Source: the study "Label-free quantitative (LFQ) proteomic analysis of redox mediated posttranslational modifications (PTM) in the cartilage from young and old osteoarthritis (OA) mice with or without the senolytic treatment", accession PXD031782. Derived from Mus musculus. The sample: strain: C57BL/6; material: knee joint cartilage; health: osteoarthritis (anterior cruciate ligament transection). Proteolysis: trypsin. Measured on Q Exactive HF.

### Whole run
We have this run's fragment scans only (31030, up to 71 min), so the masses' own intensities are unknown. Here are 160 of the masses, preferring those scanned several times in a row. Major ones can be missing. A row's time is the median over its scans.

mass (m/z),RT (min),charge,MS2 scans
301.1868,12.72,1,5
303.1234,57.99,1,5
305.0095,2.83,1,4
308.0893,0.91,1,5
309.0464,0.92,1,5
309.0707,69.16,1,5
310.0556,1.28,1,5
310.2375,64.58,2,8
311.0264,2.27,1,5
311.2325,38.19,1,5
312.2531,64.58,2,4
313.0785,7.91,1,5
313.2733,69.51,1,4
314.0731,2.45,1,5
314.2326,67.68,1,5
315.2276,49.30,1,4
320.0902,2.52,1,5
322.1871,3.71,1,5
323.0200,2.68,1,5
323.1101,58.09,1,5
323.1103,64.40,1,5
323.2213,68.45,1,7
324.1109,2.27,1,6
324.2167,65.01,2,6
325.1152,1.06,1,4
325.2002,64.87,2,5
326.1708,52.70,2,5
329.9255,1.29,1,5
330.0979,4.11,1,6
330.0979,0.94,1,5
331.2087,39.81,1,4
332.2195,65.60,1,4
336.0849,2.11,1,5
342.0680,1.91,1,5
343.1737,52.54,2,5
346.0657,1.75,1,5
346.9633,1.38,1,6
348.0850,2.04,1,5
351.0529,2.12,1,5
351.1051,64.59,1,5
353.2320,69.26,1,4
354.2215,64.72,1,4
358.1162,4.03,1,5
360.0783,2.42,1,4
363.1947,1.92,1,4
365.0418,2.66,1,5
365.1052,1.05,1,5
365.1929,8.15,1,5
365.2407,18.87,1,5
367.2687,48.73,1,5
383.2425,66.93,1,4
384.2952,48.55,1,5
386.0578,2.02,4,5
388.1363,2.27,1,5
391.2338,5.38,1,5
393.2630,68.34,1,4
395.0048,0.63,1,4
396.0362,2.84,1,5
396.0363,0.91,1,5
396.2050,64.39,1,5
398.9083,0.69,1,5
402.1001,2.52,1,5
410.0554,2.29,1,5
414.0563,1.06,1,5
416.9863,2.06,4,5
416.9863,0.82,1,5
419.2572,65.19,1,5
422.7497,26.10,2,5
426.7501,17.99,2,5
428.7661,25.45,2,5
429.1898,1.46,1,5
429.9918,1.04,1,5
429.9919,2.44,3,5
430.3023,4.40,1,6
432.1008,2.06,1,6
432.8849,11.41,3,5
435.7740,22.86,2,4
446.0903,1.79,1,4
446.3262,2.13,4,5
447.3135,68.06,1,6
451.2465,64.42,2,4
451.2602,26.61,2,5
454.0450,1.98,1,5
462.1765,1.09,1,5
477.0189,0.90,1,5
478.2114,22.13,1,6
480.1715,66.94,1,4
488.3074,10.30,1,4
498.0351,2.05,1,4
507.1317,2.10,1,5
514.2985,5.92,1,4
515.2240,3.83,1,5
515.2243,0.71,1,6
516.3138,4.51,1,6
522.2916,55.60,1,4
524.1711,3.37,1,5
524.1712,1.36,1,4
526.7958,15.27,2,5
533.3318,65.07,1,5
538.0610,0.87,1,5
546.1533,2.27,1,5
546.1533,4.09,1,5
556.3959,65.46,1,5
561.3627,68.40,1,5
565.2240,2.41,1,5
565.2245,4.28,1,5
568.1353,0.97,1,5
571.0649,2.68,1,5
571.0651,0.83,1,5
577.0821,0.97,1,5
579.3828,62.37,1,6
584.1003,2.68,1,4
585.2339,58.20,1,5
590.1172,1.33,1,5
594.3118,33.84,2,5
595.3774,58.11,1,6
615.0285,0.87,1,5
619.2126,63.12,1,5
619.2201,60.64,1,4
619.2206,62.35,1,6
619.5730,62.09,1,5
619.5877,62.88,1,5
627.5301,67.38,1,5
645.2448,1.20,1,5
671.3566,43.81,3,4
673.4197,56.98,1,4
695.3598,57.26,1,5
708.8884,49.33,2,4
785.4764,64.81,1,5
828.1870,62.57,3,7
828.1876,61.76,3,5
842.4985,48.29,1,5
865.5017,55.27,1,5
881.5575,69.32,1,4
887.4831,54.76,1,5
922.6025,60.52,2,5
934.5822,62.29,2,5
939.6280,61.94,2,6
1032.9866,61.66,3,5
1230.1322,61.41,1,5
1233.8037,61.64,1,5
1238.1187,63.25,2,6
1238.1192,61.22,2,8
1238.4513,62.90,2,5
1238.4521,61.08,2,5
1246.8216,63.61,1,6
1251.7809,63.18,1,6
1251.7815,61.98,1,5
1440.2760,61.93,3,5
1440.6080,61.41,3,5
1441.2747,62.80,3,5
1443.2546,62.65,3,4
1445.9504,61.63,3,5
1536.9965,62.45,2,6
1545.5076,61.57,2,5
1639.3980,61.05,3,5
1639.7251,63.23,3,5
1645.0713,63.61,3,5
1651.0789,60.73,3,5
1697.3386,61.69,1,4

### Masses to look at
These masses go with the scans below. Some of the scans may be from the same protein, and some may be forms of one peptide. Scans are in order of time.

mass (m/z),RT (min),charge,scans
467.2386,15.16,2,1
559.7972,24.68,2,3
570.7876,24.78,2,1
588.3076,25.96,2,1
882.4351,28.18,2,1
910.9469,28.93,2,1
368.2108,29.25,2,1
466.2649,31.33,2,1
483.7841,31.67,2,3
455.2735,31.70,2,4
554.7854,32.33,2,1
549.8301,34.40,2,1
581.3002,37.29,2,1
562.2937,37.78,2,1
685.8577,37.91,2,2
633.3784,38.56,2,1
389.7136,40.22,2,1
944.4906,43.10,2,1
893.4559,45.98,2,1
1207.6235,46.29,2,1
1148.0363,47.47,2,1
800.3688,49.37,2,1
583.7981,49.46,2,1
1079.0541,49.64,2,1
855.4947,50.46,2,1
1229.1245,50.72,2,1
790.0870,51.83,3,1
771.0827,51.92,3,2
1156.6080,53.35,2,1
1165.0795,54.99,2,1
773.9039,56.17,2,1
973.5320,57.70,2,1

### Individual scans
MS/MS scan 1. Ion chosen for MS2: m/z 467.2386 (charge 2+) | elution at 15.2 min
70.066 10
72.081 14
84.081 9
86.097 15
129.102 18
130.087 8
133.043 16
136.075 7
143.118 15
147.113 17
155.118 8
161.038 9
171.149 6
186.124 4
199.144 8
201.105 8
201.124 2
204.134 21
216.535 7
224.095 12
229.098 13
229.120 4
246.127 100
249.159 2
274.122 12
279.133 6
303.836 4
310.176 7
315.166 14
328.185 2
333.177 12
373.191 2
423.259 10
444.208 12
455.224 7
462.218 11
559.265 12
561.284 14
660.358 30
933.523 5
Peptide matches:
#1 C(+57.02)IVVEEGK [confident, 99%]
Source protein: Destrin (Dstn, Q9R0P5)
Explained peaks:
70.066 10 none
72.081 14 Imm-V
84.081 9 Imm-K-NH3
86.097 15 Imm-L/I
129.102 18 y1-H2O
130.087 8 y1-NH3
133.043 16 a1
136.075 7 none
143.118 15 none
147.113 17 y1
155.118 8 none
161.038 9 none
171.149 6 VV-CO internal
186.124 4 y2-H2O
199.144 8 VV internal
201.105 8 none
201.124 2 VE-CO internal
204.134 21 y2
216.535 7 none
224.095 12 none
229.098 13 none
229.120 4 VE internal
246.127 100 a2
249.159 2 none
274.122 12 b2
279.133 6 none
303.836 4 none
310.176 7 VVE-H2O internal
315.166 14 y3-H2O
328.185 2 VVE internal
333.177 12 y3
373.191 2 b3
423.259 10 none
444.208 12 y4-H2O
455.224 7 none
462.218 11 y4
559.265 12 none
561.284 14 y5
660.358 30 y6
933.523 5 none

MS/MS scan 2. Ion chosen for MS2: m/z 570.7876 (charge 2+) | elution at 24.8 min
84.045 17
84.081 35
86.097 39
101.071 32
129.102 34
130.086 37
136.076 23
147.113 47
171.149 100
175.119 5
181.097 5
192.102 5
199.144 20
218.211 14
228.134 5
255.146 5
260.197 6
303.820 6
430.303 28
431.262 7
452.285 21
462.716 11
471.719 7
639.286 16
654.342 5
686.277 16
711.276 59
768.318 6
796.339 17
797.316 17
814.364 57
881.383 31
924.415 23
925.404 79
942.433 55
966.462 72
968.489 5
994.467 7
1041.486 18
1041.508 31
Peptide matches:
#1 VVQC(+57.02)SDLGLK with a sodium ion in place of a proton (+21.982 Da) (unlocalised) [probable, 90%]
Source protein: Biglycan (Bgn, P28653)
Explained peaks:
84.045 17 Imm-Q-NH3
84.081 35 Imm-K-NH3
86.097 39 Imm-L/I
101.071 32 Imm-Q
129.102 34 y1-H2O
130.086 37 y1-NH3
136.076 23 none
147.113 47 y1
171.149 100 a2
175.119 5 none
181.097 5 none
192.102 5 none
199.144 20 b2
218.211 14 none
228.134 5 VQ internal
255.146 5 none
260.197 6 y2
303.820 6 none
430.303 28 y4
431.262 7 none
452.285 21 none
462.716 11 y8-H2O²⁺
471.719 7 y8²⁺
639.286 16 none
654.342 5 y6
686.277 16 none
711.276 59 b6
768.318 6 none
796.339 17 none
797.316 17 none
814.364 57 y7
881.383 31 b8
924.415 23 y8-H2O
925.404 79 y8-NH3
942.433 55 y8
966.462 72 a9
968.489 5 none
994.467 7 b9
1041.486 18 none
1041.508 31 y9

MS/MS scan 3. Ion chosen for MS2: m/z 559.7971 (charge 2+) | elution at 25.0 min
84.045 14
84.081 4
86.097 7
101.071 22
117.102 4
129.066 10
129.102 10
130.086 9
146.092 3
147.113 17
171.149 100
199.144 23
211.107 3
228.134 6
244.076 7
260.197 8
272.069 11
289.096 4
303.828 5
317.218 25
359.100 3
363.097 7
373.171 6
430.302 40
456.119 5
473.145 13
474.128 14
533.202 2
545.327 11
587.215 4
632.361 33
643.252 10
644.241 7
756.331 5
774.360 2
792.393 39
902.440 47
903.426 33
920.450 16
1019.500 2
Relative to scan 2, this peptide measures about 21.98 Da lighter. Shared peaks include that scan's b2, y1, y2 and y4. Moved by the same mass: that scan's y6 to 632.36, y7 to 792.39, y8 to 920.45.
Peptide matches:
#1 VVQC(+57.02)SDLGLK [confident, 99%]
Source protein: Biglycan (Bgn, P28653)
Explained peaks:
84.045 14 Imm-Q-NH3
84.081 4 Imm-K-NH3
86.097 7 Imm-L/I
101.071 22 Imm-Q
117.102 4 none
129.066 10 none
129.102 10 y1-H2O
130.086 9 y1-NH3
146.092 3 none
147.113 17 y1
171.149 100 a2
199.144 23 b2
211.107 3 none
228.134 6 VQ internal
244.076 7 none
260.197 8 y2
272.069 11 none
289.096 4 QC(+57.02) internal
303.828 5 none
317.218 25 y3
359.100 3 none
363.097 7 C(+57.02)SD internal
373.171 6 SDLG internal
430.302 40 y4
456.119 5 none
473.145 13 none
474.128 14 none
533.202 2 none
545.327 11 y5
587.215 4 none
632.361 33 y6
643.252 10 none
644.241 7 none
756.331 5 none
774.360 2 none
792.393 39 y7
902.440 47 y8-H2O
903.426 33 y8-NH3
920.450 16 y8
1019.500 2 none

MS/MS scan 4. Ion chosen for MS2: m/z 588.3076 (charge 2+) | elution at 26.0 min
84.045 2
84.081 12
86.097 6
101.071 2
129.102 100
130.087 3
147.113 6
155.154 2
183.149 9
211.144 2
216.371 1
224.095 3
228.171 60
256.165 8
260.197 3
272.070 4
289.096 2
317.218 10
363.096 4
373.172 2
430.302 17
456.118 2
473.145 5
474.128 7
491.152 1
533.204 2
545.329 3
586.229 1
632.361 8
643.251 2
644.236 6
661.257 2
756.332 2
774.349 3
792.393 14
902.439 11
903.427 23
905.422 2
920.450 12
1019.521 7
Compared with scan 3, this peptide measures about 57.02 Da heavier. Recurring here: that scan's y1, y2, y3, y4, y5, y6, y7 and y8. Moved by the same mass: scan 3's b2 to 256.17.
Peptide matches:
#1 (+57.02)-VVQC(+57.02)SDLGLK [probable, 85%]
Source protein: Biglycan (Bgn, P28653)
Explained peaks:
84.045 2 Imm-Q-NH3
84.081 12 Imm-K-NH3
86.097 6 Imm-L/I
101.071 2 Imm-Q
129.102 100 a1
130.087 3 y1-NH3
147.113 6 y1
155.154 2 none
183.149 9 none
211.144 2 none
216.371 1 none
224.095 3 none
228.171 60 a2
256.165 8 b2
260.197 3 y2
272.070 4 none
289.096 2 QC(+57.02) internal
317.218 10 y3
363.096 4 C(+57.02)SD internal
373.172 2 SDLG internal
430.302 17 y4
456.118 2 none
473.145 5 none
474.128 7 none
491.152 1 QC(+57.02)SD internal
533.204 2 none
545.329 3 y5
586.229 1 none
632.361 8 y6
643.251 2 none
644.236 6 none
661.257 2 none
756.332 2 none
774.349 3 none
792.393 14 y7
902.439 11 y8-H2O
903.427 23 y8-NH3
905.422 2 none
920.450 12 y8
1019.521 7 y9

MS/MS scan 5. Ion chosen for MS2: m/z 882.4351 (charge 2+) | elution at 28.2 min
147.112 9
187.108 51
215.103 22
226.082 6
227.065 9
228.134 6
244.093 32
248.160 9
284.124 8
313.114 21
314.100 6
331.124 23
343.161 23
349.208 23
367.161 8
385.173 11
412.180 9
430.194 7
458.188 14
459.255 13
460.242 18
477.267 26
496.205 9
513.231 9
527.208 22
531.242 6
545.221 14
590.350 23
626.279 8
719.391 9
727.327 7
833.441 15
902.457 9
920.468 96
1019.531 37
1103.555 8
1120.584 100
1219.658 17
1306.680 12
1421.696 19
Peptide matches:
#1 DVQDSVTVSNEIQTTK [confident, 99%]
Source protein: F-actin-capping protein subunit alpha (Capza1, Q3UJV2)
Explained peaks:
147.112 9 y1
187.108 51 a2
215.103 22 b2
226.082 6 none
227.065 9 none
228.134 6 VQ internal
244.093 32 QD internal
248.160 9 y2
284.124 8 none
313.114 21 QDS-H2O internal
314.100 6 none
331.124 23 QDS internal
343.161 23 b3
349.208 23 y3
367.161 8 none
385.173 11 none
412.180 9 none
430.194 7 a4
458.188 14 b4
459.255 13 y4-H2O
460.242 18 y4-NH3
477.267 26 y4
496.205 9 none
513.231 9 none
527.208 22 b5-H2O
531.242 6 none
545.221 14 b5
590.350 23 y5
626.279 8 b6-H2O
719.391 9 y6
727.327 7 b7-H2O
833.441 15 y7
902.457 9 y8-H2O
920.468 96 y8
1019.531 37 y9
1103.555 8 y10-NH3
1120.584 100 y10
1219.658 17 y11
1306.680 12 y12
1421.696 19 y13

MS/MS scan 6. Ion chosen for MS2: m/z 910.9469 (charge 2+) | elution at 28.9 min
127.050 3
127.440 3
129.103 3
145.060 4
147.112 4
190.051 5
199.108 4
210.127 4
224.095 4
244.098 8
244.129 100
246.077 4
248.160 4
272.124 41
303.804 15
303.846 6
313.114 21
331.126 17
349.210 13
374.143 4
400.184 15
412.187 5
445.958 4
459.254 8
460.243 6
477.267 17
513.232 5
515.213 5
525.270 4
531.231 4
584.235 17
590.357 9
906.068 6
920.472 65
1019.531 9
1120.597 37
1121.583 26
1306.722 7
Compared with scan 5, this peptide measures about 57.02 Da heavier. Recurring here: scan 5's y1, y2, y3, y4, y5, y8, y9 and y10. Shifted by that mass: scan 5's b2 to 272.12, b3 to 400.18, b4 to 515.21.
Peptide matches:
#1 (+57.02)-DVQDSVTVSNEIQTTK [likely, 70%]
Source protein: F-actin-capping protein subunit alpha (Capza1, Q3UJV2), if the peptide is right
Explained peaks:
127.050 3 none
127.440 3 none
129.103 3 y1-H2O
145.060 4 a1
147.112 4 y1
190.051 5 none
199.108 4 none
210.127 4 none
224.095 4 none
244.098 8 none
244.129 100 a2
246.077 4 none
248.160 4 y2
272.124 41 b2
303.804 15 none
303.846 6 none
313.114 21 QDS-H2O internal
331.126 17 QDS internal
349.210 13 y3
374.143 4 none
400.184 15 b3
412.187 5 none
445.958 4 none
459.254 8 y4-H2O
460.243 6 y4-NH3
477.267 17 y4
513.232 5 none
515.213 5 b4
525.270 4 none
531.231 4 none
584.235 17 b5-H2O
590.357 9 y5
906.068 6 none
920.472 65 y8
1019.531 9 y9
1120.597 37 y10
1121.583 26 none
1306.722 7 none

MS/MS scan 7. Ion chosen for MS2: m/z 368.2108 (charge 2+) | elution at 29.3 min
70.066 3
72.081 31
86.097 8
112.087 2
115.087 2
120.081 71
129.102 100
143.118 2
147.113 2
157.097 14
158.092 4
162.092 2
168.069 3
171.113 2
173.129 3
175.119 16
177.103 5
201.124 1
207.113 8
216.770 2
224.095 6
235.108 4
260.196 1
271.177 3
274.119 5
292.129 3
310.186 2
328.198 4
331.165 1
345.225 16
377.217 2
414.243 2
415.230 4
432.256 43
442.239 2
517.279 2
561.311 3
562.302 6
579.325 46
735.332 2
Peptide matches:
#1 GVFSGLR [probable, 95%]
Source protein: Biglycan (Bgn, P28653) (or a close relative)
Explained peaks:
70.066 3 none
72.081 31 Imm-V
86.097 8 Imm-L/I
112.087 2 Imm-R-NH3
115.087 2 none
120.081 71 Imm-F
129.102 100 a2
143.118 2 GL-CO internal
147.113 2 none
157.097 14 b2
158.092 4 y1-NH3
162.092 2 none
168.069 3 none
171.113 2 GL internal
173.129 3 none
175.119 16 y1
177.103 5 none
201.124 1 none
207.113 8 FS-CO internal
216.770 2 none
224.095 6 none
235.108 4 FS internal
260.196 1 none
271.177 3 y2-NH3
274.119 5 FSG-H2O internal
292.129 3 FSG internal
310.186 2 none
328.198 4 y3-NH3
331.165 1 none
345.225 16 y3
377.217 2 none
414.243 2 y4-H2O
415.230 4 y4-NH3
432.256 43 y4
442.239 2 none
517.279 2 none
561.311 3 none
562.302 6 y5-NH3
579.325 46 y5
735.332 2 none

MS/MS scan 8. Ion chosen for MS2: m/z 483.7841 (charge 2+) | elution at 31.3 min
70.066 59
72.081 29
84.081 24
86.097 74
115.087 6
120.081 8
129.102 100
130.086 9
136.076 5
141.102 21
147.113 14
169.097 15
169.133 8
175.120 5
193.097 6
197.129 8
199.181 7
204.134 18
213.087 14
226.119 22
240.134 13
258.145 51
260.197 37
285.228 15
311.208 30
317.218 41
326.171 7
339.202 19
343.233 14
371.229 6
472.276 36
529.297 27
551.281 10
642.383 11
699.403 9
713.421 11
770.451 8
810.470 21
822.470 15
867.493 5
Peptide matches:
#1 (+57.02)-VPAGLPDLK [likely, 65%]
#2 VPAGLPD(+57.02)LK [unlikely, 10%]
Too few site-determining ions to place the modification firmly.
Source protein: Biglycan (Bgn, P28653), if the peptide is right
Explained peaks (top candidate):
70.066 59 Imm-P
72.081 29 Imm-V
84.081 24 Imm-K-NH3
86.097 74 Imm-L/I
115.087 6 none
120.081 8 none
129.102 100 a1
130.086 9 y1-NH3
136.076 5 none
141.102 21 PA-CO internal
147.113 14 y1
169.097 15 PA internal
169.133 8 none
175.120 5 none
193.097 6 none
197.129 8 none
199.181 7 none
204.134 18 none
213.087 14 PD internal
226.119 22 PAG internal
240.134 13 none
258.145 51 none
260.197 37 y2
285.228 15 none
311.208 30 none
317.218 41 none
326.171 7 LPD internal
339.202 19 PAGL internal
343.233 14 none
371.229 6 none
472.276 36 y4
529.297 27 none
551.281 10 PAGLPD internal
642.383 11 y6
699.403 9 none
713.421 11 y7
770.451 8 none
810.470 21 y8
822.470 15 none
867.493 5 none

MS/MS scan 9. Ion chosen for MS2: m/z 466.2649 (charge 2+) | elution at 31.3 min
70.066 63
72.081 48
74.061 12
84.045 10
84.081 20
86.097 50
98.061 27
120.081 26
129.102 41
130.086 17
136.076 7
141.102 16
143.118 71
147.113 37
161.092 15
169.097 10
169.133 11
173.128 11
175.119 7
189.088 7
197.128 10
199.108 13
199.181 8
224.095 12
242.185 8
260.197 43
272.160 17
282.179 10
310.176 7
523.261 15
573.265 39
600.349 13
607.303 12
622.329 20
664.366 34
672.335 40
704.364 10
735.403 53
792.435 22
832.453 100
Peptide matches:
#1 VPAGLPDLK, carrying a sodium ion in place of a proton (+21.982 Da) at an undetermined site [probable, 90%]
Source protein: Biglycan (Bgn, P28653)
Explained peaks:
70.066 63 Imm-P
72.081 48 Imm-V
74.061 12 none
84.045 10 none
84.081 20 Imm-K-NH3
86.097 50 Imm-L/I
98.061 27 none
120.081 26 none
129.102 41 y1-H2O
130.086 17 y1-NH3
136.076 7 none
141.102 16 PA-CO internal
143.118 71 none
147.113 37 y1
161.092 15 none
169.097 10 PA internal
169.133 11 a2
173.128 11 none
175.119 7 none
189.088 7 none
197.128 10 b2
199.108 13 none
199.181 8 none
224.095 12 none
242.185 8 y2-H2O
260.197 43 y2
272.160 17 none
282.179 10 none
310.176 7 none
523.261 15 none
573.265 39 PAGLPD(+21.98) internal
600.349 13 none
607.303 12 none
622.329 20 none
664.366 34 y6
672.335 40 b7
704.364 10 none
735.403 53 y7
792.435 22 none
832.453 100 y8

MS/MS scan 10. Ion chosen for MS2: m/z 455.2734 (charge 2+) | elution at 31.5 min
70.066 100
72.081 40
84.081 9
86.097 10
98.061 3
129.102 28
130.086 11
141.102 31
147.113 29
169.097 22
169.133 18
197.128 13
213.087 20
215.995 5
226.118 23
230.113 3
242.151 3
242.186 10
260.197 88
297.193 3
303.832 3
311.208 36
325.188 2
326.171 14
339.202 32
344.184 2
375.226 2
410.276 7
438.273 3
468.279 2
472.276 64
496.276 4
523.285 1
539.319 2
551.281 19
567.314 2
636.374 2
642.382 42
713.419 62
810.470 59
Relative to scan 9, this peptide measures about 21.98 Da lighter. The peaks in common include scan 9's b2, y1 and y2. Moved by the same mass: that scan's y6 to 642.38, y7 to 713.42, y8 to 810.47.
Peptide matches:
#1 VPAGLPDLK [confident, 99%]
Source protein: Biglycan (Bgn, P28653)
Explained peaks:
70.066 100 Imm-P
72.081 40 Imm-V
84.081 9 Imm-K-NH3
86.097 10 Imm-L/I
98.061 3 none
129.102 28 y1-H2O
130.086 11 y1-NH3
141.102 31 PA-CO internal
147.113 29 y1
169.097 22 PA internal
169.133 18 a2
197.128 13 b2
213.087 20 PD internal
215.995 5 none
226.118 23 PAG internal
230.113 3 none
242.151 3 AGL internal
242.186 10 y2-H2O
260.197 88 y2
297.193 3 a4
303.832 3 none
311.208 36 none
325.188 2 b4
326.171 14 LPD internal
339.202 32 PAGL internal
344.184 2 none
375.226 2 y3
410.276 7 a5
438.273 3 b5
468.279 2 none
472.276 64 y4
496.276 4 none
523.285 1 none
539.319 2 none
551.281 19 PAGLPD internal
567.314 2 none
636.374 2 none
642.382 42 y6
713.419 62 y7
810.470 59 y8

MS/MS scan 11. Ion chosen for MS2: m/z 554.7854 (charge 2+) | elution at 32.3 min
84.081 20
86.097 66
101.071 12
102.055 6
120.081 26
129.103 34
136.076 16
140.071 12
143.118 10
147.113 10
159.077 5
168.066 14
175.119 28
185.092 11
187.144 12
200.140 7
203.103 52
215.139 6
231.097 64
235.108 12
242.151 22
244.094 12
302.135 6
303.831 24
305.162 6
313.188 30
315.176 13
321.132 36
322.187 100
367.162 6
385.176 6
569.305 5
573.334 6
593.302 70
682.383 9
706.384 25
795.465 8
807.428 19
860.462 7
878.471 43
Peptide matches:
#1 TEATIGVDFR [confident, 99%]
Source protein: Ras-related protein Rab-33B (Rab33b, O35963) (or a close relative)
Explained peaks:
84.081 20 none
86.097 66 Imm-L/I
101.071 12 none
102.055 6 Imm-E
120.081 26 Imm-F
129.103 34 none
136.076 16 none
140.071 12 none
143.118 10 none
147.113 10 none
159.077 5 none
168.066 14 none
175.119 28 y1
185.092 11 none
187.144 12 TI-CO internal
200.140 7 none
203.103 52 a2
215.139 6 TI internal
231.097 64 b2
235.108 12 none
242.151 22 none
244.094 12 none
302.135 6 b3
303.831 24 none
305.162 6 y2-NH3
313.188 30 none
315.176 13 none
321.132 36 none
322.187 100 y2
367.162 6 none
385.176 6 b4-H2O
569.305 5 none
573.334 6 none
593.302 70 y5
682.383 9 none
706.384 25 y6
795.465 8 none
807.428 19 y7
860.462 7 y8-H2O
878.471 43 y8

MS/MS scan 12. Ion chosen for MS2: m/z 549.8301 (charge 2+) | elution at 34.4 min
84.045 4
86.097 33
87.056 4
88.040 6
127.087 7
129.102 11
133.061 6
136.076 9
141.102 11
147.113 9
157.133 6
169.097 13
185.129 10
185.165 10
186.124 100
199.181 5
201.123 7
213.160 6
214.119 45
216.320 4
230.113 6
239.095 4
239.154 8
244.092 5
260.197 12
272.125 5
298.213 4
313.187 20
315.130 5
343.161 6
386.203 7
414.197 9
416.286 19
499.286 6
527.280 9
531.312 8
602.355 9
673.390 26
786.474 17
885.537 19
Peptide matches:
#1 NVVIAADGVLK [confident, 99%]
Source protein: Mitogen-activated protein kinase kinase kinase 20 (Map3k20, Q9ESL4)
Explained peaks:
84.045 4 none
86.097 33 Imm-L/I
87.056 4 a1
88.040 6 Imm-D
127.087 7 none
129.102 11 y1-H2O
133.061 6 none
136.076 9 none
141.102 11 none
147.113 9 y1
157.133 6 IA-CO internal
169.097 13 none
185.129 10 IA internal
185.165 10 VI-CO internal
186.124 100 a2
199.181 5 none
201.123 7 none
213.160 6 VI internal
214.119 45 b2
216.320 4 none
230.113 6 none
239.095 4 none
239.154 8 none
244.092 5 ADG internal
260.197 12 y2
272.125 5 DGV internal
298.213 4 none
313.187 20 b3
315.130 5 AADG internal
343.161 6 ADGV internal
386.203 7 none
414.197 9 none
416.286 19 y4
499.286 6 none
527.280 9 none
531.312 8 y5
602.355 9 y6
673.390 26 y7
786.474 17 y8
885.537 19 y9

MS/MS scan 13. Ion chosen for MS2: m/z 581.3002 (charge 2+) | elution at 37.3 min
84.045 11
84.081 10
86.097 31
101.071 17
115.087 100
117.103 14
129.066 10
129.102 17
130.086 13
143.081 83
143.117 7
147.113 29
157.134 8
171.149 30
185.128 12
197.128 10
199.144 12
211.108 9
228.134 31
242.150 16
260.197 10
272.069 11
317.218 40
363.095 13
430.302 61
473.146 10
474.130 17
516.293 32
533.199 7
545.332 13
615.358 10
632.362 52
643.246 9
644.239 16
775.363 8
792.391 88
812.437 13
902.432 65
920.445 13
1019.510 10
Relative to scan 4, this peptide measures about 14.01 Da lighter. The peaks in common include that scan's y2, y3, y4, y5, y6, y7, y8 and y9. Moved by the same mass: scan 4's b2 to 242.15.
Peptide matches:
#1 (+43.01)-VVQC(+57.02)SDLGLK [probable, 90%]
Source protein: Biglycan (Bgn, P28653)
Explained peaks:
84.045 11 Imm-Q-NH3
84.081 10 Imm-K-NH3
86.097 31 Imm-L/I
101.071 17 Imm-Q
115.087 100 a1
117.103 14 none
129.066 10 none
129.102 17 y1-H2O
130.086 13 y1-NH3
143.081 83 b1
143.117 7 none
147.113 29 y1
157.134 8 none
171.149 30 none
185.128 12 none
197.128 10 none
199.144 12 none
211.108 9 none
228.134 31 VQ internal
242.150 16 b2
260.197 10 y2
272.069 11 none
317.218 40 y3
363.095 13 C(+57.02)SD internal
430.302 61 y4
473.146 10 none
474.130 17 none
516.293 32 none
533.199 7 none
545.332 13 y5
615.358 10 none
632.362 52 y6
643.246 9 none
644.239 16 none
775.363 8 y7-NH3
792.391 88 y7
812.437 13 none
902.432 65 y8-H2O
920.445 13 y8
1019.510 10 y9

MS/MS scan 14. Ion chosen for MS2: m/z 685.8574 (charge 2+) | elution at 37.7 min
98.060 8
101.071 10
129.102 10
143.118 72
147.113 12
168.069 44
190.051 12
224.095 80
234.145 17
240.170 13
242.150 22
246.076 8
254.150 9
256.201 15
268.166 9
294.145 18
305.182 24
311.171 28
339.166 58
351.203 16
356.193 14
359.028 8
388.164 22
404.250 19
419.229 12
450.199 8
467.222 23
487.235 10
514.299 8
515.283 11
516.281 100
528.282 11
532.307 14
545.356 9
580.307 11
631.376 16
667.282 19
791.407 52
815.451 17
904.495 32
Peptide matches:
#1 (-17.03)-QNLQIC(+57.02)VQVASK [confident, 99%]
Source protein: Clathrin heavy chain 1 (Cltc, Q68FD5)
Explained peaks:
98.060 8 none
101.071 10 Imm-Q
129.102 10 y1-H2O
143.118 72 none
147.113 12 y1
168.069 44 none
190.051 12 none
224.095 80 none
234.145 17 y2
240.170 13 none
242.150 22 none
246.076 8 none
254.150 9 none
256.201 15 none
268.166 9 none
294.145 18 none
305.182 24 y3
311.171 28 a3
339.166 58 b3
351.203 16 none
356.193 14 NLQ internal
359.028 8 none
388.164 22 C(+57.02)VQ internal
404.250 19 y4
419.229 12 none
450.199 8 b4-NH3
467.222 23 b4
487.235 10 C(+57.02)VQV internal
514.299 8 y5-H2O
515.283 11 y5-NH3
516.281 100 none
528.282 11 none
532.307 14 y5
545.356 9 none
580.307 11 b5
631.376 16 y6
667.282 19 none
791.407 52 y7
815.451 17 none
904.495 32 y8

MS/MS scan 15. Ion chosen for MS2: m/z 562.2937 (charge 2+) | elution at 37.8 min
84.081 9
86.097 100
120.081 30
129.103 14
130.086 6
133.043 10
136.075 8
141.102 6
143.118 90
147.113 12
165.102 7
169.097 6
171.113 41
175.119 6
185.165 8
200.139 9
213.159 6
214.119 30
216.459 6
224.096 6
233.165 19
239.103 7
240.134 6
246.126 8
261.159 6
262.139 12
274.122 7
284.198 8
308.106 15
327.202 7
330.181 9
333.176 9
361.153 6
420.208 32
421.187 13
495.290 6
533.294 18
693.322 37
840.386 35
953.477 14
Peptide matches:
#1 AVIFC(+57.02)LSADK [confident, 99%]
Source protein: Destrin (Dstn, Q9R0P5)
Explained peaks:
84.081 9 Imm-K-NH3
86.097 100 Imm-L/I
120.081 30 Imm-F
129.103 14 y1-H2O
130.086 6 y1-NH3
133.043 10 Imm-C(cam)
136.075 8 none
141.102 6 none
143.118 90 a2
147.113 12 y1
165.102 7 none
169.097 6 none
171.113 41 b2
175.119 6 none
185.165 8 VI-CO internal
200.139 9 none
213.159 6 VI internal
214.119 30 none
216.459 6 none
224.096 6 none
233.165 19 IF-CO internal
239.103 7 none
240.134 6 none
246.126 8 C(+57.02)L-CO internal
261.159 6 IF internal
262.139 12 y2
274.122 7 C(+57.02)L internal
284.198 8 b3
308.106 15 FC(+57.02) internal
327.202 7 none
330.181 9 none
333.176 9 y3
361.153 6 C(+57.02)LS internal
420.208 32 y4
421.187 13 IFC(+57.02) internal
495.290 6 none
533.294 18 y5
693.322 37 y6
840.386 35 y7
953.477 14 y8

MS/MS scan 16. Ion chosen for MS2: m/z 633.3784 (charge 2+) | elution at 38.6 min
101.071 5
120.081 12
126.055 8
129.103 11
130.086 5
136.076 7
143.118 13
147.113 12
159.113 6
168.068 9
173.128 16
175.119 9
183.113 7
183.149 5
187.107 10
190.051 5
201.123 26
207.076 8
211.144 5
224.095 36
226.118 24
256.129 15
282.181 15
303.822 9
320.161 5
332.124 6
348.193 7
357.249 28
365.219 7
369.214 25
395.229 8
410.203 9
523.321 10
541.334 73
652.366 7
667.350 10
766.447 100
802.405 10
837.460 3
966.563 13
Peptide matches:
#1 LSVSIPQPSPLK [confident, 99%]
Source protein: Aggrecan core protein (Acan, Q61282)
Explained peaks:
101.071 5 Imm-Q
120.081 12 none
126.055 8 none
129.103 11 y1-H2O
130.086 5 y1-NH3
136.076 7 none
143.118 13 none
147.113 12 y1
159.113 6 SV-CO internal
168.068 9 none
173.128 16 a2
175.119 9 none
183.113 7 b2-H2O
183.149 5 IP-CO internal
187.107 10 SV internal
190.051 5 none
201.123 26 b2
207.076 8 none
211.144 5 IP internal
224.095 36 none
226.118 24 PQ internal
256.129 15 none
282.181 15 b3-H2O
303.822 9 none
320.161 5 none
332.124 6 none
348.193 7 none
357.249 28 y3
365.219 7 none
369.214 25 b4-H2O
395.229 8 PSPL internal
410.203 9 PQPS internal
523.321 10 y5-H2O
541.334 73 y5
652.366 7 y6-NH3
667.350 10 none
766.447 100 y7
802.405 10 none
837.460 3 none
966.563 13 y9

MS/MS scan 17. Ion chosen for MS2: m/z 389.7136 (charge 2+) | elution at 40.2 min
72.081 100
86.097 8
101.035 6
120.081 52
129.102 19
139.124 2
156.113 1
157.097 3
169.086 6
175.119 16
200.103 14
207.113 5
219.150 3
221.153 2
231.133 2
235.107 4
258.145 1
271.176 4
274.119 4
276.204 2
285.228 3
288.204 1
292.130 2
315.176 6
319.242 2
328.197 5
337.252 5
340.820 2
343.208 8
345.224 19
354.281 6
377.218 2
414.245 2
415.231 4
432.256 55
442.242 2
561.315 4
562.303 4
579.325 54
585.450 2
Against scan 7, this peptide measures about 43.01 Da heavier. Recurring here: scan 7's y1, y3, y4 and y5. Moved by the same mass: scan 7's b2 to 200.10.
Peptide matches:
#1 (+43.01)-GVFSGLR [probable, 90%]
Source protein: Biglycan (Bgn, P28653) (or a close relative)
Explained peaks:
72.081 100 Imm-V
86.097 8 Imm-L/I
101.035 6 b1
120.081 52 Imm-F
129.102 19 none
139.124 2 none
156.113 1 none
157.097 3 none
169.086 6 none
175.119 16 y1
200.103 14 b2
207.113 5 FS-CO internal
219.150 3 none
221.153 2 none
231.133 2 none
235.107 4 FS internal
258.145 1 SGL internal
271.176 4 y2-NH3
274.119 4 FSG-H2O internal
276.204 2 none
285.228 3 none
288.204 1 y2
292.130 2 FSG internal
315.176 6 none
319.242 2 none
328.197 5 y3-NH3
337.252 5 none
340.820 2 none
343.208 8 none
345.224 19 y3
354.281 6 none
377.218 2 none
414.245 2 y4-H2O
415.231 4 y4-NH3
432.256 55 y4
442.242 2 none
561.315 4 y5-H2O
562.303 4 y5-NH3
579.325 54 y5
585.450 2 none

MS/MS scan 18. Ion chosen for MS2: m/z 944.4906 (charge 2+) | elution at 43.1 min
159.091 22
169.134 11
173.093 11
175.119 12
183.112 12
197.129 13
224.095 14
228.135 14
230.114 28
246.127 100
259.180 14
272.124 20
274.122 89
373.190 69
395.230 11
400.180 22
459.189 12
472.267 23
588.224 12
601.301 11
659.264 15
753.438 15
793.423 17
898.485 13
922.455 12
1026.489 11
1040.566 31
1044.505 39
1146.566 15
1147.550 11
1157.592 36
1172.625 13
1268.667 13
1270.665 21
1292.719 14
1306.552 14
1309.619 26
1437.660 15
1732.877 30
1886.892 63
Peptide matches:
#1 C(+57.02)IVVEEGKEILVGDVGAT [probable, 90%]
Source protein: Destrin (Dstn, Q9R0P5)
Explained peaks:
159.091 22 none
169.134 11 none
173.093 11 y2-H2O
175.119 12 none
183.112 12 none
197.129 13 none
224.095 14 none
228.135 14 VGA internal
230.114 28 y3-H2O
246.127 100 a2
259.180 14 none
272.124 20 VGD internal
274.122 89 b2
373.190 69 b3
395.230 11 none
400.180 22 none
459.189 12 none
472.267 23 none
588.224 12 none
601.301 11 b5
659.264 15 none
753.438 15 none
793.423 17 none
898.485 13 none
922.455 12 none
1026.489 11 b9-H2O
1040.566 31 none
1044.505 39 b9
1146.566 15 none
1147.550 11 none
1157.592 36 b10
1172.625 13 none
1268.667 13 none
1270.665 21 b11
1292.719 14 none
1306.552 14 none
1309.619 26 none
1437.660 15 none
1732.877 30 none
1886.892 63 none

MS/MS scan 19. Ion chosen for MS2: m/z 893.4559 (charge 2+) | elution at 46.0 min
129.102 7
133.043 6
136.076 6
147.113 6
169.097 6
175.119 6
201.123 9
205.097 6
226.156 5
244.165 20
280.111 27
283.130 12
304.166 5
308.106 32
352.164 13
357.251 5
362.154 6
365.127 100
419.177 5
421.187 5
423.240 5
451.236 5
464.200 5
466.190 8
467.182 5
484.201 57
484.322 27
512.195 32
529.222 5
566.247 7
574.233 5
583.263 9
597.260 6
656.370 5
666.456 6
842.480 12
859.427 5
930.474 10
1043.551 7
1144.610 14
Peptide matches:
#1 LDGNELTLADC(+57.02)NLLPK [confident, 99%]
Source protein: Chloride intracellular channel protein 1 (Clic1, Q9Z1Q5)
Explained peaks:
129.102 7 y1-H2O
133.043 6 Imm-C(cam)
136.076 6 none
147.113 6 y1
169.097 6 none
175.119 6 none
201.123 9 a2
205.097 6 none
226.156 5 y2-H2O
244.165 20 y2
280.111 27 none
283.130 12 none
304.166 5 none
308.106 32 none
352.164 13 none
357.251 5 y3
362.154 6 none
365.127 100 none
419.177 5 none
421.187 5 none
423.240 5 none
451.236 5 none
464.200 5 none
466.190 8 none
467.182 5 none
484.201 57 none
484.322 27 none
512.195 32 b5-NH3
529.222 5 b5
566.247 7 none
574.233 5 none
583.263 9 none
597.260 6 none
656.370 5 none
666.456 6 none
842.480 12 none
859.427 5 y7
930.474 10 y8
1043.551 7 y9
1144.610 14 y10

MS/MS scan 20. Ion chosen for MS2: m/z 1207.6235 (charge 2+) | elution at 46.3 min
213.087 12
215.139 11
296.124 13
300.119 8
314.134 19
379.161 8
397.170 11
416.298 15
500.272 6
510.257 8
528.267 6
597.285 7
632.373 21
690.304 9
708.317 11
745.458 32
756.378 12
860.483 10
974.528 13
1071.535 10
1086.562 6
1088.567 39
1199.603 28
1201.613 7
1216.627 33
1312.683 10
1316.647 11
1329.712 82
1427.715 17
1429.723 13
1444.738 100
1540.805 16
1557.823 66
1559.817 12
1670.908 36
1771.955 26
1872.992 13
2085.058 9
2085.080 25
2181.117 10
Peptide matches:
#1 EISPDTTLLDLQNNDISELRK [confident, 99%]
Source protein: Biglycan (Bgn, P28653)
Explained peaks:
213.087 12 PD internal
215.139 11 a2
296.124 13 PDT-H2O internal
300.119 8 SPD internal
314.134 19 PDT internal
379.161 8 none
397.170 11 none
416.298 15 y3
500.272 6 none
510.257 8 none
528.267 6 PDTTL internal
597.285 7 none
632.373 21 y5
690.304 9 none
708.317 11 none
745.458 32 y6
756.378 12 none
860.483 10 y7
974.528 13 y8
1071.535 10 y9-NH3
1086.562 6 y19²⁺
1088.567 39 y9
1199.603 28 y10-NH3
1201.613 7 none
1216.627 33 y10
1312.683 10 y11-NH3
1316.647 11 none
1329.712 82 y11
1427.715 17 y12-NH3
1429.723 13 none
1444.738 100 y12
1540.805 16 y13-NH3
1557.823 66 y13
1559.817 12 none
1670.908 36 y14
1771.955 26 y15
1872.992 13 y16
2085.058 9 none
2085.080 25 y18
2181.117 10 none

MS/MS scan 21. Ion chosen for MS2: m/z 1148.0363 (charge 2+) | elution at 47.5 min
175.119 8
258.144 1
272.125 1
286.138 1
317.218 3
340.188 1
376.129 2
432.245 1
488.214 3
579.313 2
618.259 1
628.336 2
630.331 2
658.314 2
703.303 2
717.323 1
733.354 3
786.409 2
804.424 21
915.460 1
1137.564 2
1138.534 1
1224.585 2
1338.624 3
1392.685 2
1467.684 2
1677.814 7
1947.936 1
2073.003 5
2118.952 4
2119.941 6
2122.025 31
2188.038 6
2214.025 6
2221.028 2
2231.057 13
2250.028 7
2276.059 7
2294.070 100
Peptide matches:
#1 IEM(+15.99)GGNPLENSGFEPGAFDGLK [probable, 90%]
Source protein: Biglycan (Bgn, P28653)
Explained peaks:
175.119 8 none
258.144 1 none
272.125 1 none
286.138 1 none
317.218 3 y3
340.188 1 none
376.129 2 none
432.245 1 y4
488.214 3 none
579.313 2 y5
618.259 1 b6
628.336 2 none
630.331 2 none
658.314 2 none
703.303 2 none
717.323 1 none
733.354 3 none
786.409 2 y8-H2O
804.424 21 y8
915.460 1 y9-H2O
1137.564 2 y11
1138.534 1 none
1224.585 2 y12
1338.624 3 y13
1392.685 2 none
1467.684 2 y14
1677.814 7 y16
1947.936 1 none
2073.003 5 none
2118.952 4 none
2119.941 6 none
2122.025 31 none
2188.038 6 none
2214.025 6 none
2221.028 2 none
2231.057 13 none
2250.028 7 none
2276.059 7 none
2294.070 100 none

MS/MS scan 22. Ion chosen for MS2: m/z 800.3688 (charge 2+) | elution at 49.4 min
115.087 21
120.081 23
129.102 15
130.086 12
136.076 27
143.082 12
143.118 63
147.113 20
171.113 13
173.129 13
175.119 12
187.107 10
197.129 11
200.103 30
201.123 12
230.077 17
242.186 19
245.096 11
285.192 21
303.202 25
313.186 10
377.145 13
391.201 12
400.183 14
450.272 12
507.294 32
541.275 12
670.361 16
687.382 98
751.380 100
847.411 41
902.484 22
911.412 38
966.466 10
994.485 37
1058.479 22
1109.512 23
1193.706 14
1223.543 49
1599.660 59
Peptide matches:
#1 (+43.01)-VGINDFC(+57.02)PM(+15.99)GFGVK [possible, 60%]
#2 (+43.01)-VGINDFC(+57.02)P(+15.99)MGFGVK [unlikely, 25%]
Too few site-determining ions to place the modification firmly.
Source protein: Biglycan (Bgn, P28653)
Explained peaks (top candidate):
115.087 21 a1
120.081 23 Imm-F
129.102 15 y1-H2O
130.086 12 y1-NH3
136.076 27 none
143.082 12 b1
143.118 63 none
147.113 20 y1
171.113 13 none
173.129 13 none
175.119 12 none
187.107 10 none
197.129 11 none
200.103 30 b2
201.123 12 none
230.077 17 none
242.186 19 none
245.096 11 none
285.192 21 a3
303.202 25 y3
313.186 10 b3
377.145 13 NDF internal
391.201 12 none
400.183 14 GIND internal
450.272 12 y4
507.294 32 y5
541.275 12 none
670.361 16 none
687.382 98 y7-CH4SO
751.380 100 y7
847.411 41 y8-CH4SO
902.484 22 none
911.412 38 y8
966.466 10 none
994.485 37 y9-CH4SO
1058.479 22 y9
1109.512 23 y10-CH4SO
1193.706 14 none
1223.543 49 none
1599.660 59 none

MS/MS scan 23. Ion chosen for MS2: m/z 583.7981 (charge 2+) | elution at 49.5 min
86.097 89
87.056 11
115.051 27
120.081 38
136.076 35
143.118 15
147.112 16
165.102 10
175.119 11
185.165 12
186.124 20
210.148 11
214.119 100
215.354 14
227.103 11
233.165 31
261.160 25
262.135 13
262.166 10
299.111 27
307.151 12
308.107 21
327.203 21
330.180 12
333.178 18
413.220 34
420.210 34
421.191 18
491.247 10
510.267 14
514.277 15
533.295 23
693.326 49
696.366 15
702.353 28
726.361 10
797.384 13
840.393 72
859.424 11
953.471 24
Compared with scan 15, this peptide measures about 43.01 Da heavier. The peaks in common include scan 15's y1, y3, y4, y5, y6, y7 and y8. Shifted by that mass: that scan's b2 to 214.12, b3 to 327.20.
Peptide matches:
#1 (+43.01)-AVIFC(+57.02)LSADK [probable, 85%]
Source protein: Destrin (Dstn, Q9R0P5)
Explained peaks:
86.097 89 Imm-L/I
87.056 11 a1
115.051 27 b1
120.081 38 Imm-F
136.076 35 none
143.118 15 none
147.112 16 y1
165.102 10 none
175.119 11 none
185.165 12 none
186.124 20 a2
210.148 11 none
214.119 100 b2
215.354 14 none
227.103 11 none
233.165 31 IF-CO internal
261.160 25 IF internal
262.135 13 none
262.166 10 none
299.111 27 none
307.151 12 none
308.107 21 FC(+57.02) internal
327.203 21 b3
330.180 12 none
333.178 18 y3
413.220 34 none
420.210 34 y4
421.191 18 IFC(+57.02) internal
491.247 10 none
510.267 14 none
514.277 15 none
533.295 23 y5
693.326 49 y6
696.366 15 none
702.353 28 none
726.361 10 none
797.384 13 none
840.393 72 y7
859.424 11 none
953.471 24 y8

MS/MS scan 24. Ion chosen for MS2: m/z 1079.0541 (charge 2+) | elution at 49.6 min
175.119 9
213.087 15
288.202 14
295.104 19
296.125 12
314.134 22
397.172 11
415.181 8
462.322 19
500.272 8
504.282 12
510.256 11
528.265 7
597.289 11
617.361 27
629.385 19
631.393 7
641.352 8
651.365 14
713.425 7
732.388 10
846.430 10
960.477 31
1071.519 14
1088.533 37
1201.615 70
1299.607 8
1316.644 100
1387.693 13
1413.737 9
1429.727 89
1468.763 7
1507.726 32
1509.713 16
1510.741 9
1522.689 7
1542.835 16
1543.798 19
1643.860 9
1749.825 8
Peptide matches:
#1 ISPDTTLLDLQNNDISELR [confident, 99%]
Source protein: Biglycan (Bgn, P28653)
Explained peaks:
175.119 9 y1
213.087 15 PD internal
288.202 14 y2
295.104 19 none
296.125 12 PDT-H2O internal
314.134 22 PDT internal
397.172 11 none
415.181 8 PDTT internal
462.322 19 none
500.272 8 none
504.282 12 y4
510.256 11 none
528.265 7 PDTTL internal
597.289 11 b6-H2O
617.361 27 y5
629.385 19 none
631.393 7 none
641.352 8 PDTTLL internal
651.365 14 none
713.425 7 none
732.388 10 y6
846.430 10 y7
960.477 31 y8
1071.519 14 none
1088.533 37 y9
1201.615 70 y10
1299.607 8 y11-NH3
1316.644 100 y11
1387.693 13 none
1413.737 9 none
1429.727 89 y12
1468.763 7 none
1507.726 32 none
1509.713 16 none
1510.741 9 none
1522.689 7 none
1542.835 16 none
1543.798 19 none
1643.860 9 y14
1749.825 8 none

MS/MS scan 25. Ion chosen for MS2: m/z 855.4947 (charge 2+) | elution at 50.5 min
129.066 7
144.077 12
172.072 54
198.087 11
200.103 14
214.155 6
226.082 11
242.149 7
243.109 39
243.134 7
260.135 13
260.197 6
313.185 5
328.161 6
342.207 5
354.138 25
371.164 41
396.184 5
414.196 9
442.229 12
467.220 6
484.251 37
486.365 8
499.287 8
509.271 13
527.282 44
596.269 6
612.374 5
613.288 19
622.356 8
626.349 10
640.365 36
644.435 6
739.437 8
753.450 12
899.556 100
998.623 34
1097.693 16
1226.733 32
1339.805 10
Peptide matches:
#1 (+43.01)-QAQIEVVPSASALIIK [probable, 90%]
Source protein: Large ribosomal subunit protein uL11 (Rpl12, P35979)
Explained peaks:
129.066 7 none
144.077 12 a1
172.072 54 b1
198.087 11 none
200.103 14 AQ internal
214.155 6 QI-CO internal
226.082 11 b2-NH3
242.149 7 QI internal
243.109 39 b2
243.134 7 IE internal
260.135 13 none
260.197 6 y2
313.185 5 AQI internal
328.161 6 none
342.207 5 none
354.138 25 b3-NH3
371.164 41 b3
396.184 5 none
414.196 9 PSASA internal
442.229 12 AQIE internal
467.220 6 b4-NH3
484.251 37 b4
486.365 8 y4
499.287 8 none
509.271 13 none
527.282 44 PSASAL internal
596.269 6 b5-NH3
612.374 5 none
613.288 19 b5
622.356 8 none
626.349 10 none
640.365 36 none
644.435 6 y6
739.437 8 none
753.450 12 none
899.556 100 y9
998.623 34 y10
1097.693 16 y11
1226.733 32 y12
1339.805 10 none

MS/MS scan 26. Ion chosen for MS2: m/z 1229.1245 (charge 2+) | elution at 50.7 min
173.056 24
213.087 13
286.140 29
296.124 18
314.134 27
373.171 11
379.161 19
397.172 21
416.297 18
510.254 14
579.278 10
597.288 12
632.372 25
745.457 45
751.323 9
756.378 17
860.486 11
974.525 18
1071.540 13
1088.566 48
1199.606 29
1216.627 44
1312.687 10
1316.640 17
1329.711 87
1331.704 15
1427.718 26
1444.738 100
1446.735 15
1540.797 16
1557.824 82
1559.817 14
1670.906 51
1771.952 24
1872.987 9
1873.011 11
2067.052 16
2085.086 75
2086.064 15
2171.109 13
Against scan 20, the neutral mass is about 43.00 Da heavier. Recurring here: scan 20's y10, y11, y12, y13, y14, y15, y16 and y18.
Peptide matches:
#1 (+43.01)-EISPDTTLLDLQNNDISELRK [probable, 85%]
Source protein: Biglycan (Bgn, P28653)
Explained peaks:
173.056 24 b1
213.087 13 PD internal
286.140 29 b2
296.124 18 PDT-H2O internal
314.134 27 PDT internal
373.171 11 b3
379.161 19 none
397.172 21 none
416.297 18 y3
510.254 14 none
579.278 10 none
597.288 12 none
632.372 25 y5
745.457 45 y6
751.323 9 none
756.378 17 none
860.486 11 y7
974.525 18 y8
1071.540 13 y9-NH3
1088.566 48 y9
1199.606 29 y10-NH3
1216.627 44 y10
1312.687 10 y11-NH3
1316.640 17 none
1329.711 87 y11
1331.704 15 none
1427.718 26 y12-NH3
1444.738 100 y12
1446.735 15 none
1540.797 16 y13-NH3
1557.824 82 y13
1559.817 14 none
1670.906 51 y14
1771.952 24 y15
1872.987 9 none
1873.011 11 y16
2067.052 16 y18-H2O
2085.086 75 y18
2086.064 15 none
2171.109 13 none

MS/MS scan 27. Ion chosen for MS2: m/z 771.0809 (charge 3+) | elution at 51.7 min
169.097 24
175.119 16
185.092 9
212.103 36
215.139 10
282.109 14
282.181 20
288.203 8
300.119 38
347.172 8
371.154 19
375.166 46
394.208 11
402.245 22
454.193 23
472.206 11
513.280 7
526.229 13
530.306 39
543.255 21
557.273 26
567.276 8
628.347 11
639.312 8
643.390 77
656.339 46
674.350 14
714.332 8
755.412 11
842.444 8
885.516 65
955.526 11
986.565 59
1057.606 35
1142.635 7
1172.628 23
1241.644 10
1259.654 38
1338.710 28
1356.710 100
Peptide matches:
#1 VSLPNYPAIPSDATLEIQNLR [confident, 99%]
Source protein: Aggrecan core protein (Acan, Q61282)
Explained peaks:
169.097 24 b2-H2O
175.119 16 y1
185.092 9 PS internal
212.103 36 PN internal
215.139 10 TL internal
282.109 14 PSD-H2O internal
282.181 20 b3-H2O
288.203 8 y2
300.119 38 PSD internal
347.172 8 none
371.154 19 PSDA internal
375.166 46 PNY internal
394.208 11 none
402.245 22 y3
454.193 23 none
472.206 11 PSDAT internal
513.280 7 y4-NH3
526.229 13 none
530.306 39 y4
543.255 21 PNYPA internal
557.273 26 none
567.276 8 none
628.347 11 none
639.312 8 none
643.390 77 y5
656.339 46 b6-H2O
674.350 14 b6
714.332 8 none
755.412 11 y6-NH3
842.444 8 b8
885.516 65 y7
955.526 11 b9
986.565 59 y8
1057.606 35 y9
1142.635 7 none
1172.628 23 y10
1241.644 10 y11-H2O
1259.654 38 y11
1338.710 28 y12-H2O
1356.710 100 y12

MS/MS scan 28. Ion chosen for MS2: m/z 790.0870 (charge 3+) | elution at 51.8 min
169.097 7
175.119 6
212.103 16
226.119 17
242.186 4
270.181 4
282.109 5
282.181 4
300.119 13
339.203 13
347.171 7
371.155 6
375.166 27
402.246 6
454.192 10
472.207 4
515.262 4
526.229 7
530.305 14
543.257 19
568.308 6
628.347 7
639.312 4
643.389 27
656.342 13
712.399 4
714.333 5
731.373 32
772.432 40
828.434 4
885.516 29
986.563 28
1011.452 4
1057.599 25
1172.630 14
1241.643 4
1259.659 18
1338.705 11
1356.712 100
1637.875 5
Against scan 27, this peptide measures about 57.02 Da heavier. Recurring here: scan 27's y4, y5, y7, y8, y9, y10, y11 and y12. Shifted by that mass: that scan's b6 to 731.37.
Peptide matches:
#1 (+57.02)-VSLPNYPAIPSDATLEIQNLR [likely, 70%]
Source protein: Aggrecan core protein (Acan, Q61282), if the peptide is right
Explained peaks:
169.097 7 PA internal
175.119 6 y1
212.103 16 PN internal
226.119 17 b2-H2O
242.186 4 none
270.181 4 none
282.109 5 PSD-H2O internal
282.181 4 PAI internal
300.119 13 PSD internal
339.203 13 b3-H2O
347.171 7 none
371.155 6 PSDA internal
375.166 27 PNY internal
402.246 6 y3
454.192 10 none
472.207 4 PSDAT internal
515.262 4 none
526.229 7 none
530.305 14 y4
543.257 19 PNYPA internal
568.308 6 b5
628.347 7 none
639.312 4 none
643.389 27 y5
656.342 13 PNYPAI internal
712.399 4 none
714.333 5 none
731.373 32 b6
772.432 40 y6
828.434 4 none
885.516 29 y7
986.563 28 y8
1011.452 4 none
1057.599 25 y9
1172.630 14 y10
1241.643 4 y11-H2O
1259.659 18 y11
1338.705 11 y12-H2O
1356.712 100 y12
1637.875 5 y15

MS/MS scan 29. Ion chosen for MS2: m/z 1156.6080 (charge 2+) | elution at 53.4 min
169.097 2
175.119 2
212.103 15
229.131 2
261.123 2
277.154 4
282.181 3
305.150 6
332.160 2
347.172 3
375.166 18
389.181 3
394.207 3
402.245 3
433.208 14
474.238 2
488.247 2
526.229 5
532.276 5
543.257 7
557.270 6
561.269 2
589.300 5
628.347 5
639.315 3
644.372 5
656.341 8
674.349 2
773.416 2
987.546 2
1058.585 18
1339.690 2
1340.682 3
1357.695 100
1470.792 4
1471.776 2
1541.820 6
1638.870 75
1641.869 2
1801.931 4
Against scan 27, this peptide measures about 0.98 Da heavier. Shared peaks include scan 27's b6, y1 and y3. Shifted by that mass: that scan's y5 to 644.37, y8 to 987.55, y9 to 1058.59, y12 to 1357.70.
Peptide matches:
#1 VSLPNYPAIPSDATLEIQ(+0.98)NLR [probable, 95%]
Source protein: Aggrecan core protein (Acan, Q61282)
Explained peaks:
169.097 2 b2-H2O
175.119 2 y1
212.103 15 PN internal
229.131 2 none
261.123 2 YP internal
277.154 4 none
282.181 3 b3-H2O
305.150 6 none
332.160 2 YPA internal
347.172 3 none
375.166 18 PNY internal
389.181 3 none
394.207 3 none
402.245 3 y3
433.208 14 none
474.238 2 none
488.247 2 LPNY internal
526.229 5 none
532.276 5 none
543.257 7 PNYPA internal
557.270 6 none
561.269 2 none
589.300 5 none
628.347 5 none
639.315 3 none
644.372 5 y5
656.341 8 b6-H2O
674.349 2 b6
773.416 2 y6
987.546 2 y8
1058.585 18 y9
1339.690 2 y12-H2O
1340.682 3 y12-H2O+i
1357.695 100 y12
1470.792 4 y13
1471.776 2 none
1541.820 6 y14
1638.870 75 y15
1641.869 2 none
1801.931 4 y16

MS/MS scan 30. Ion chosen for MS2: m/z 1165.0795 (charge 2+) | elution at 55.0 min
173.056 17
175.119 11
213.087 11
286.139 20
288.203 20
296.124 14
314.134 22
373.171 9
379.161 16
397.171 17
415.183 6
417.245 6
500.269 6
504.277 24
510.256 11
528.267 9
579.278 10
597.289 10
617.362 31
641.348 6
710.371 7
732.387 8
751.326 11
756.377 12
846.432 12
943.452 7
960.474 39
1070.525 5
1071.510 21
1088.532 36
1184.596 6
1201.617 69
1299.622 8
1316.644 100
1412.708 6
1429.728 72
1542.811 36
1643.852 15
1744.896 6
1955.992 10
Against scan 26, the neutral mass is about 128.09 Da lighter. The peaks in common include that scan's b1, b2 and b3. Shifted by that mass: that scan's y3 to 288.20 (y2 here), y5 to 504.28 (y4 here), y6 to 617.36 (y5 here), y7 to 732.39 (y6 here), y8 to 846.43 (y7 here).
Peptide matches:
#1 (+43.01)-EISPDTTLLDLQNNDISELR [probable, 90%]
Source protein: Biglycan (Bgn, P28653)
Explained peaks:
173.056 17 b1
175.119 11 y1
213.087 11 PD internal
286.139 20 b2
288.203 20 y2
296.124 14 PDT-H2O internal
314.134 22 PDT internal
373.171 9 b3
379.161 16 none
397.171 17 none
415.183 6 PDTT internal
417.245 6 y3
500.269 6 none
504.277 24 y4
510.256 11 none
528.267 9 PDTTL internal
579.278 10 none
597.289 10 none
617.362 31 y5
641.348 6 PDTTLL internal
710.371 7 none
732.387 8 y6
751.326 11 none
756.377 12 none
846.432 12 y7
943.452 7 y8-NH3
960.474 39 y8
1070.525 5 y9-H2O
1071.510 21 y9-NH3
1088.532 36 y9
1184.596 6 y10-NH3
1201.617 69 y10
1299.622 8 y11-NH3
1316.644 100 y11
1412.708 6 y12-NH3
1429.728 72 y12
1542.811 36 y13
1643.852 15 y14
1744.896 6 y15
1955.992 10 none

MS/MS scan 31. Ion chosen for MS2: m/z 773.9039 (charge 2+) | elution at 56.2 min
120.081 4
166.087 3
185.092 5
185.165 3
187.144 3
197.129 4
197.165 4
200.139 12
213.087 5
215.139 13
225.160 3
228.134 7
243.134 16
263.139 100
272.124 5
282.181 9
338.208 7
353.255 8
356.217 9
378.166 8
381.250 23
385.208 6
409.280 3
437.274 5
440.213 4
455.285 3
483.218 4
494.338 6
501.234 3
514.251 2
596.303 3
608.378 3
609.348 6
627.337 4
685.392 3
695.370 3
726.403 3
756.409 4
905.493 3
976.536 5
Peptide matches:
#1 EILVGDVGATITDPF [confident, 99%]
Source protein: Destrin (Dstn, Q9R0P5)
Explained peaks:
120.081 4 Imm-F
166.087 3 y1
185.092 5 DP-CO internal
185.165 3 none
187.144 3 none
197.129 4 none
197.165 4 none
200.139 12 none
213.087 5 DP internal
215.139 13 a2
225.160 3 none
228.134 7 VGA internal
243.134 16 b2
263.139 100 y2
272.124 5 VGD internal
282.181 9 none
338.208 7 b3-H2O
353.255 8 none
356.217 9 b3
378.166 8 y3
381.250 23 none
385.208 6 LVGD internal
409.280 3 none
437.274 5 b4-H2O
440.213 4 none
455.285 3 b4
483.218 4 none
494.338 6 none
501.234 3 none
514.251 2 none
596.303 3 none
608.378 3 none
609.348 6 none
627.337 4 b6
685.392 3 none
695.370 3 none
726.403 3 b7
756.409 4 none
905.493 3 none
976.536 5 none

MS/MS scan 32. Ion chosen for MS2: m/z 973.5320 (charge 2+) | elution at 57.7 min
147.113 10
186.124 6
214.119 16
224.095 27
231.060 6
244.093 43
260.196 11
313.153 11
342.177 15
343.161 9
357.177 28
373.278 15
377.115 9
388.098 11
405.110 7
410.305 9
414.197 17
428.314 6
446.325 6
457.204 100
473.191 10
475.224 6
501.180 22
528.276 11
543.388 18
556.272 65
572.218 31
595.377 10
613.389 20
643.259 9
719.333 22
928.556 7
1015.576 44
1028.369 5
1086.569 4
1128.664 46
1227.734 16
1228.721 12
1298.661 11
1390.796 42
Peptide matches:
#1 (+43.01)-GIQDVYVLSEQQGLLLK [probable, 90%]
Source protein: Major vault protein (Mvp, Q9EQK5)
Explained peaks:
147.113 10 y1
186.124 6 a2
214.119 16 b2
224.095 27 none
231.060 6 none
244.093 43 QD internal
260.196 11 y2
313.153 11 none
342.177 15 b3
343.161 9 QDV internal
357.177 28 IQD internal
373.278 15 y3
377.115 9 none
388.098 11 none
405.110 7 none
410.305 9 none
414.197 17 none
428.314 6 none
446.325 6 none
457.204 100 b4
473.191 10 none
475.224 6 none
501.180 22 none
528.276 11 a5
543.388 18 y5
556.272 65 b5
572.218 31 none
595.377 10 none
613.389 20 none
643.259 9 none
719.333 22 b6
928.556 7 y8
1015.576 44 y9
1028.369 5 none
1086.569 4 none
1128.664 46 y10
1227.734 16 y11
1228.721 12 none
1298.661 11 none
1390.796 42 y12

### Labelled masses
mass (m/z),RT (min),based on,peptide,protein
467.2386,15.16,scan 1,C(+57.02)IVVEEGK,Dstn
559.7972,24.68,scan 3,VVQC(+57.02)SDLGLK,Bgn
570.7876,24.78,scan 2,VVQC(+57.02)SDLGLK + a sodium ion in place of a proton (+21.982 Da) (site open),Bgn
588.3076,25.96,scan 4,(+57.02)-VVQC(+57.02)SDLGLK,Bgn
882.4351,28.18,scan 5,DVQDSVTVSNEIQTTK,Capza1
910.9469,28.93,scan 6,(+57.02)-DVQDSVTVSNEIQTTK (uncertain),"Capza1, if the peptide is right"
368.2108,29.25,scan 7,GVFSGLR,Bgn (or a close relative)
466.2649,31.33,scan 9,"VPAGLPDLK, carrying a sodium ion in place of a proton (+21.982 Da) at an undetermined site",Bgn
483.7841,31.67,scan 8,(+57.02)-VPAGLPDLK (uncertain),"Bgn, if the peptide is right"
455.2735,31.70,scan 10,VPAGLPDLK,Bgn
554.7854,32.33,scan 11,TEATIGVDFR,Rab33b (or a close relative)
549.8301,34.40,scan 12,NVVIAADGVLK,Map3k20
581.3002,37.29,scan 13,(+43.01)-VVQC(+57.02)SDLGLK,Bgn
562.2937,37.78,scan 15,AVIFC(+57.02)LSADK,Dstn
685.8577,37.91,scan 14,(-17.03)-QNLQIC(+57.02)VQVASK,Cltc
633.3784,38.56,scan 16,LSVSIPQPSPLK,Acan
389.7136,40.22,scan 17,(+43.01)-GVFSGLR,Bgn (or a close relative)
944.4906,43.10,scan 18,C(+57.02)IVVEEGKEILVGDVGAT,Dstn
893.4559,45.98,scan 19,LDGNELTLADC(+57.02)NLLPK,Clic1
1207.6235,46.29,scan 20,EISPDTTLLDLQNNDISELRK,Bgn
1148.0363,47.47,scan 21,IEM(+15.99)GGNPLENSGFEPGAFDGLK,Bgn
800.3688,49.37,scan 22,(+43.01)-VGINDFC(+57.02)PM(+15.99)GFGVK (site uncertain),Bgn
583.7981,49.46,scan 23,(+43.01)-AVIFC(+57.02)LSADK,Dstn
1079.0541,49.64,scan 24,ISPDTTLLDLQNNDISELR,Bgn
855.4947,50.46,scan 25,(+43.01)-QAQIEVVPSASALIIK,Rpl12
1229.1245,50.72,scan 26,(+43.01)-EISPDTTLLDLQNNDISELRK,Bgn
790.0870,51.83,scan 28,(+57.02)-VSLPNYPAIPSDATLEIQNLR (uncertain),"Acan, if the peptide is right"
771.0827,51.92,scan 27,VSLPNYPAIPSDATLEIQNLR,Acan
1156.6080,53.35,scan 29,VSLPNYPAIPSDATLEIQ(+0.98)NLR,Acan
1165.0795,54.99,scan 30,(+43.01)-EISPDTTLLDLQNNDISELR,Bgn
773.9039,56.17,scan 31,EILVGDVGATITDPF,Dstn
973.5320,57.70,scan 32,(+43.01)-GIQDVYVLSEQQGLLLK,Mvp

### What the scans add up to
- Scans 1, 15, 18, 23 and 31: 4 peptides of Destrin (Dstn, Q9R0P5). These scans cover residues 35-44 and 46-68 of its 165 residues.
- Scans 2, 3, 4, 7, 9, 10, 13, 17, 20, 21, 22, 24, 26 and 30: 8 peptides of Biglycan (Bgn, P28653). These scans cover residues 74-83, 88-108, 178-184, 189-210, 293-301 and 316-329 of its 369 residues. 1 of the peptides could also come from a close relative. Scan 8 may belong here too.
- Scans 16, 27 and 29: 2 peptides of Aggrecan core protein (Acan, Q61282). These scans cover residues 29-40 and 104-124 of its 2132 residues. Scan 28 may belong here too.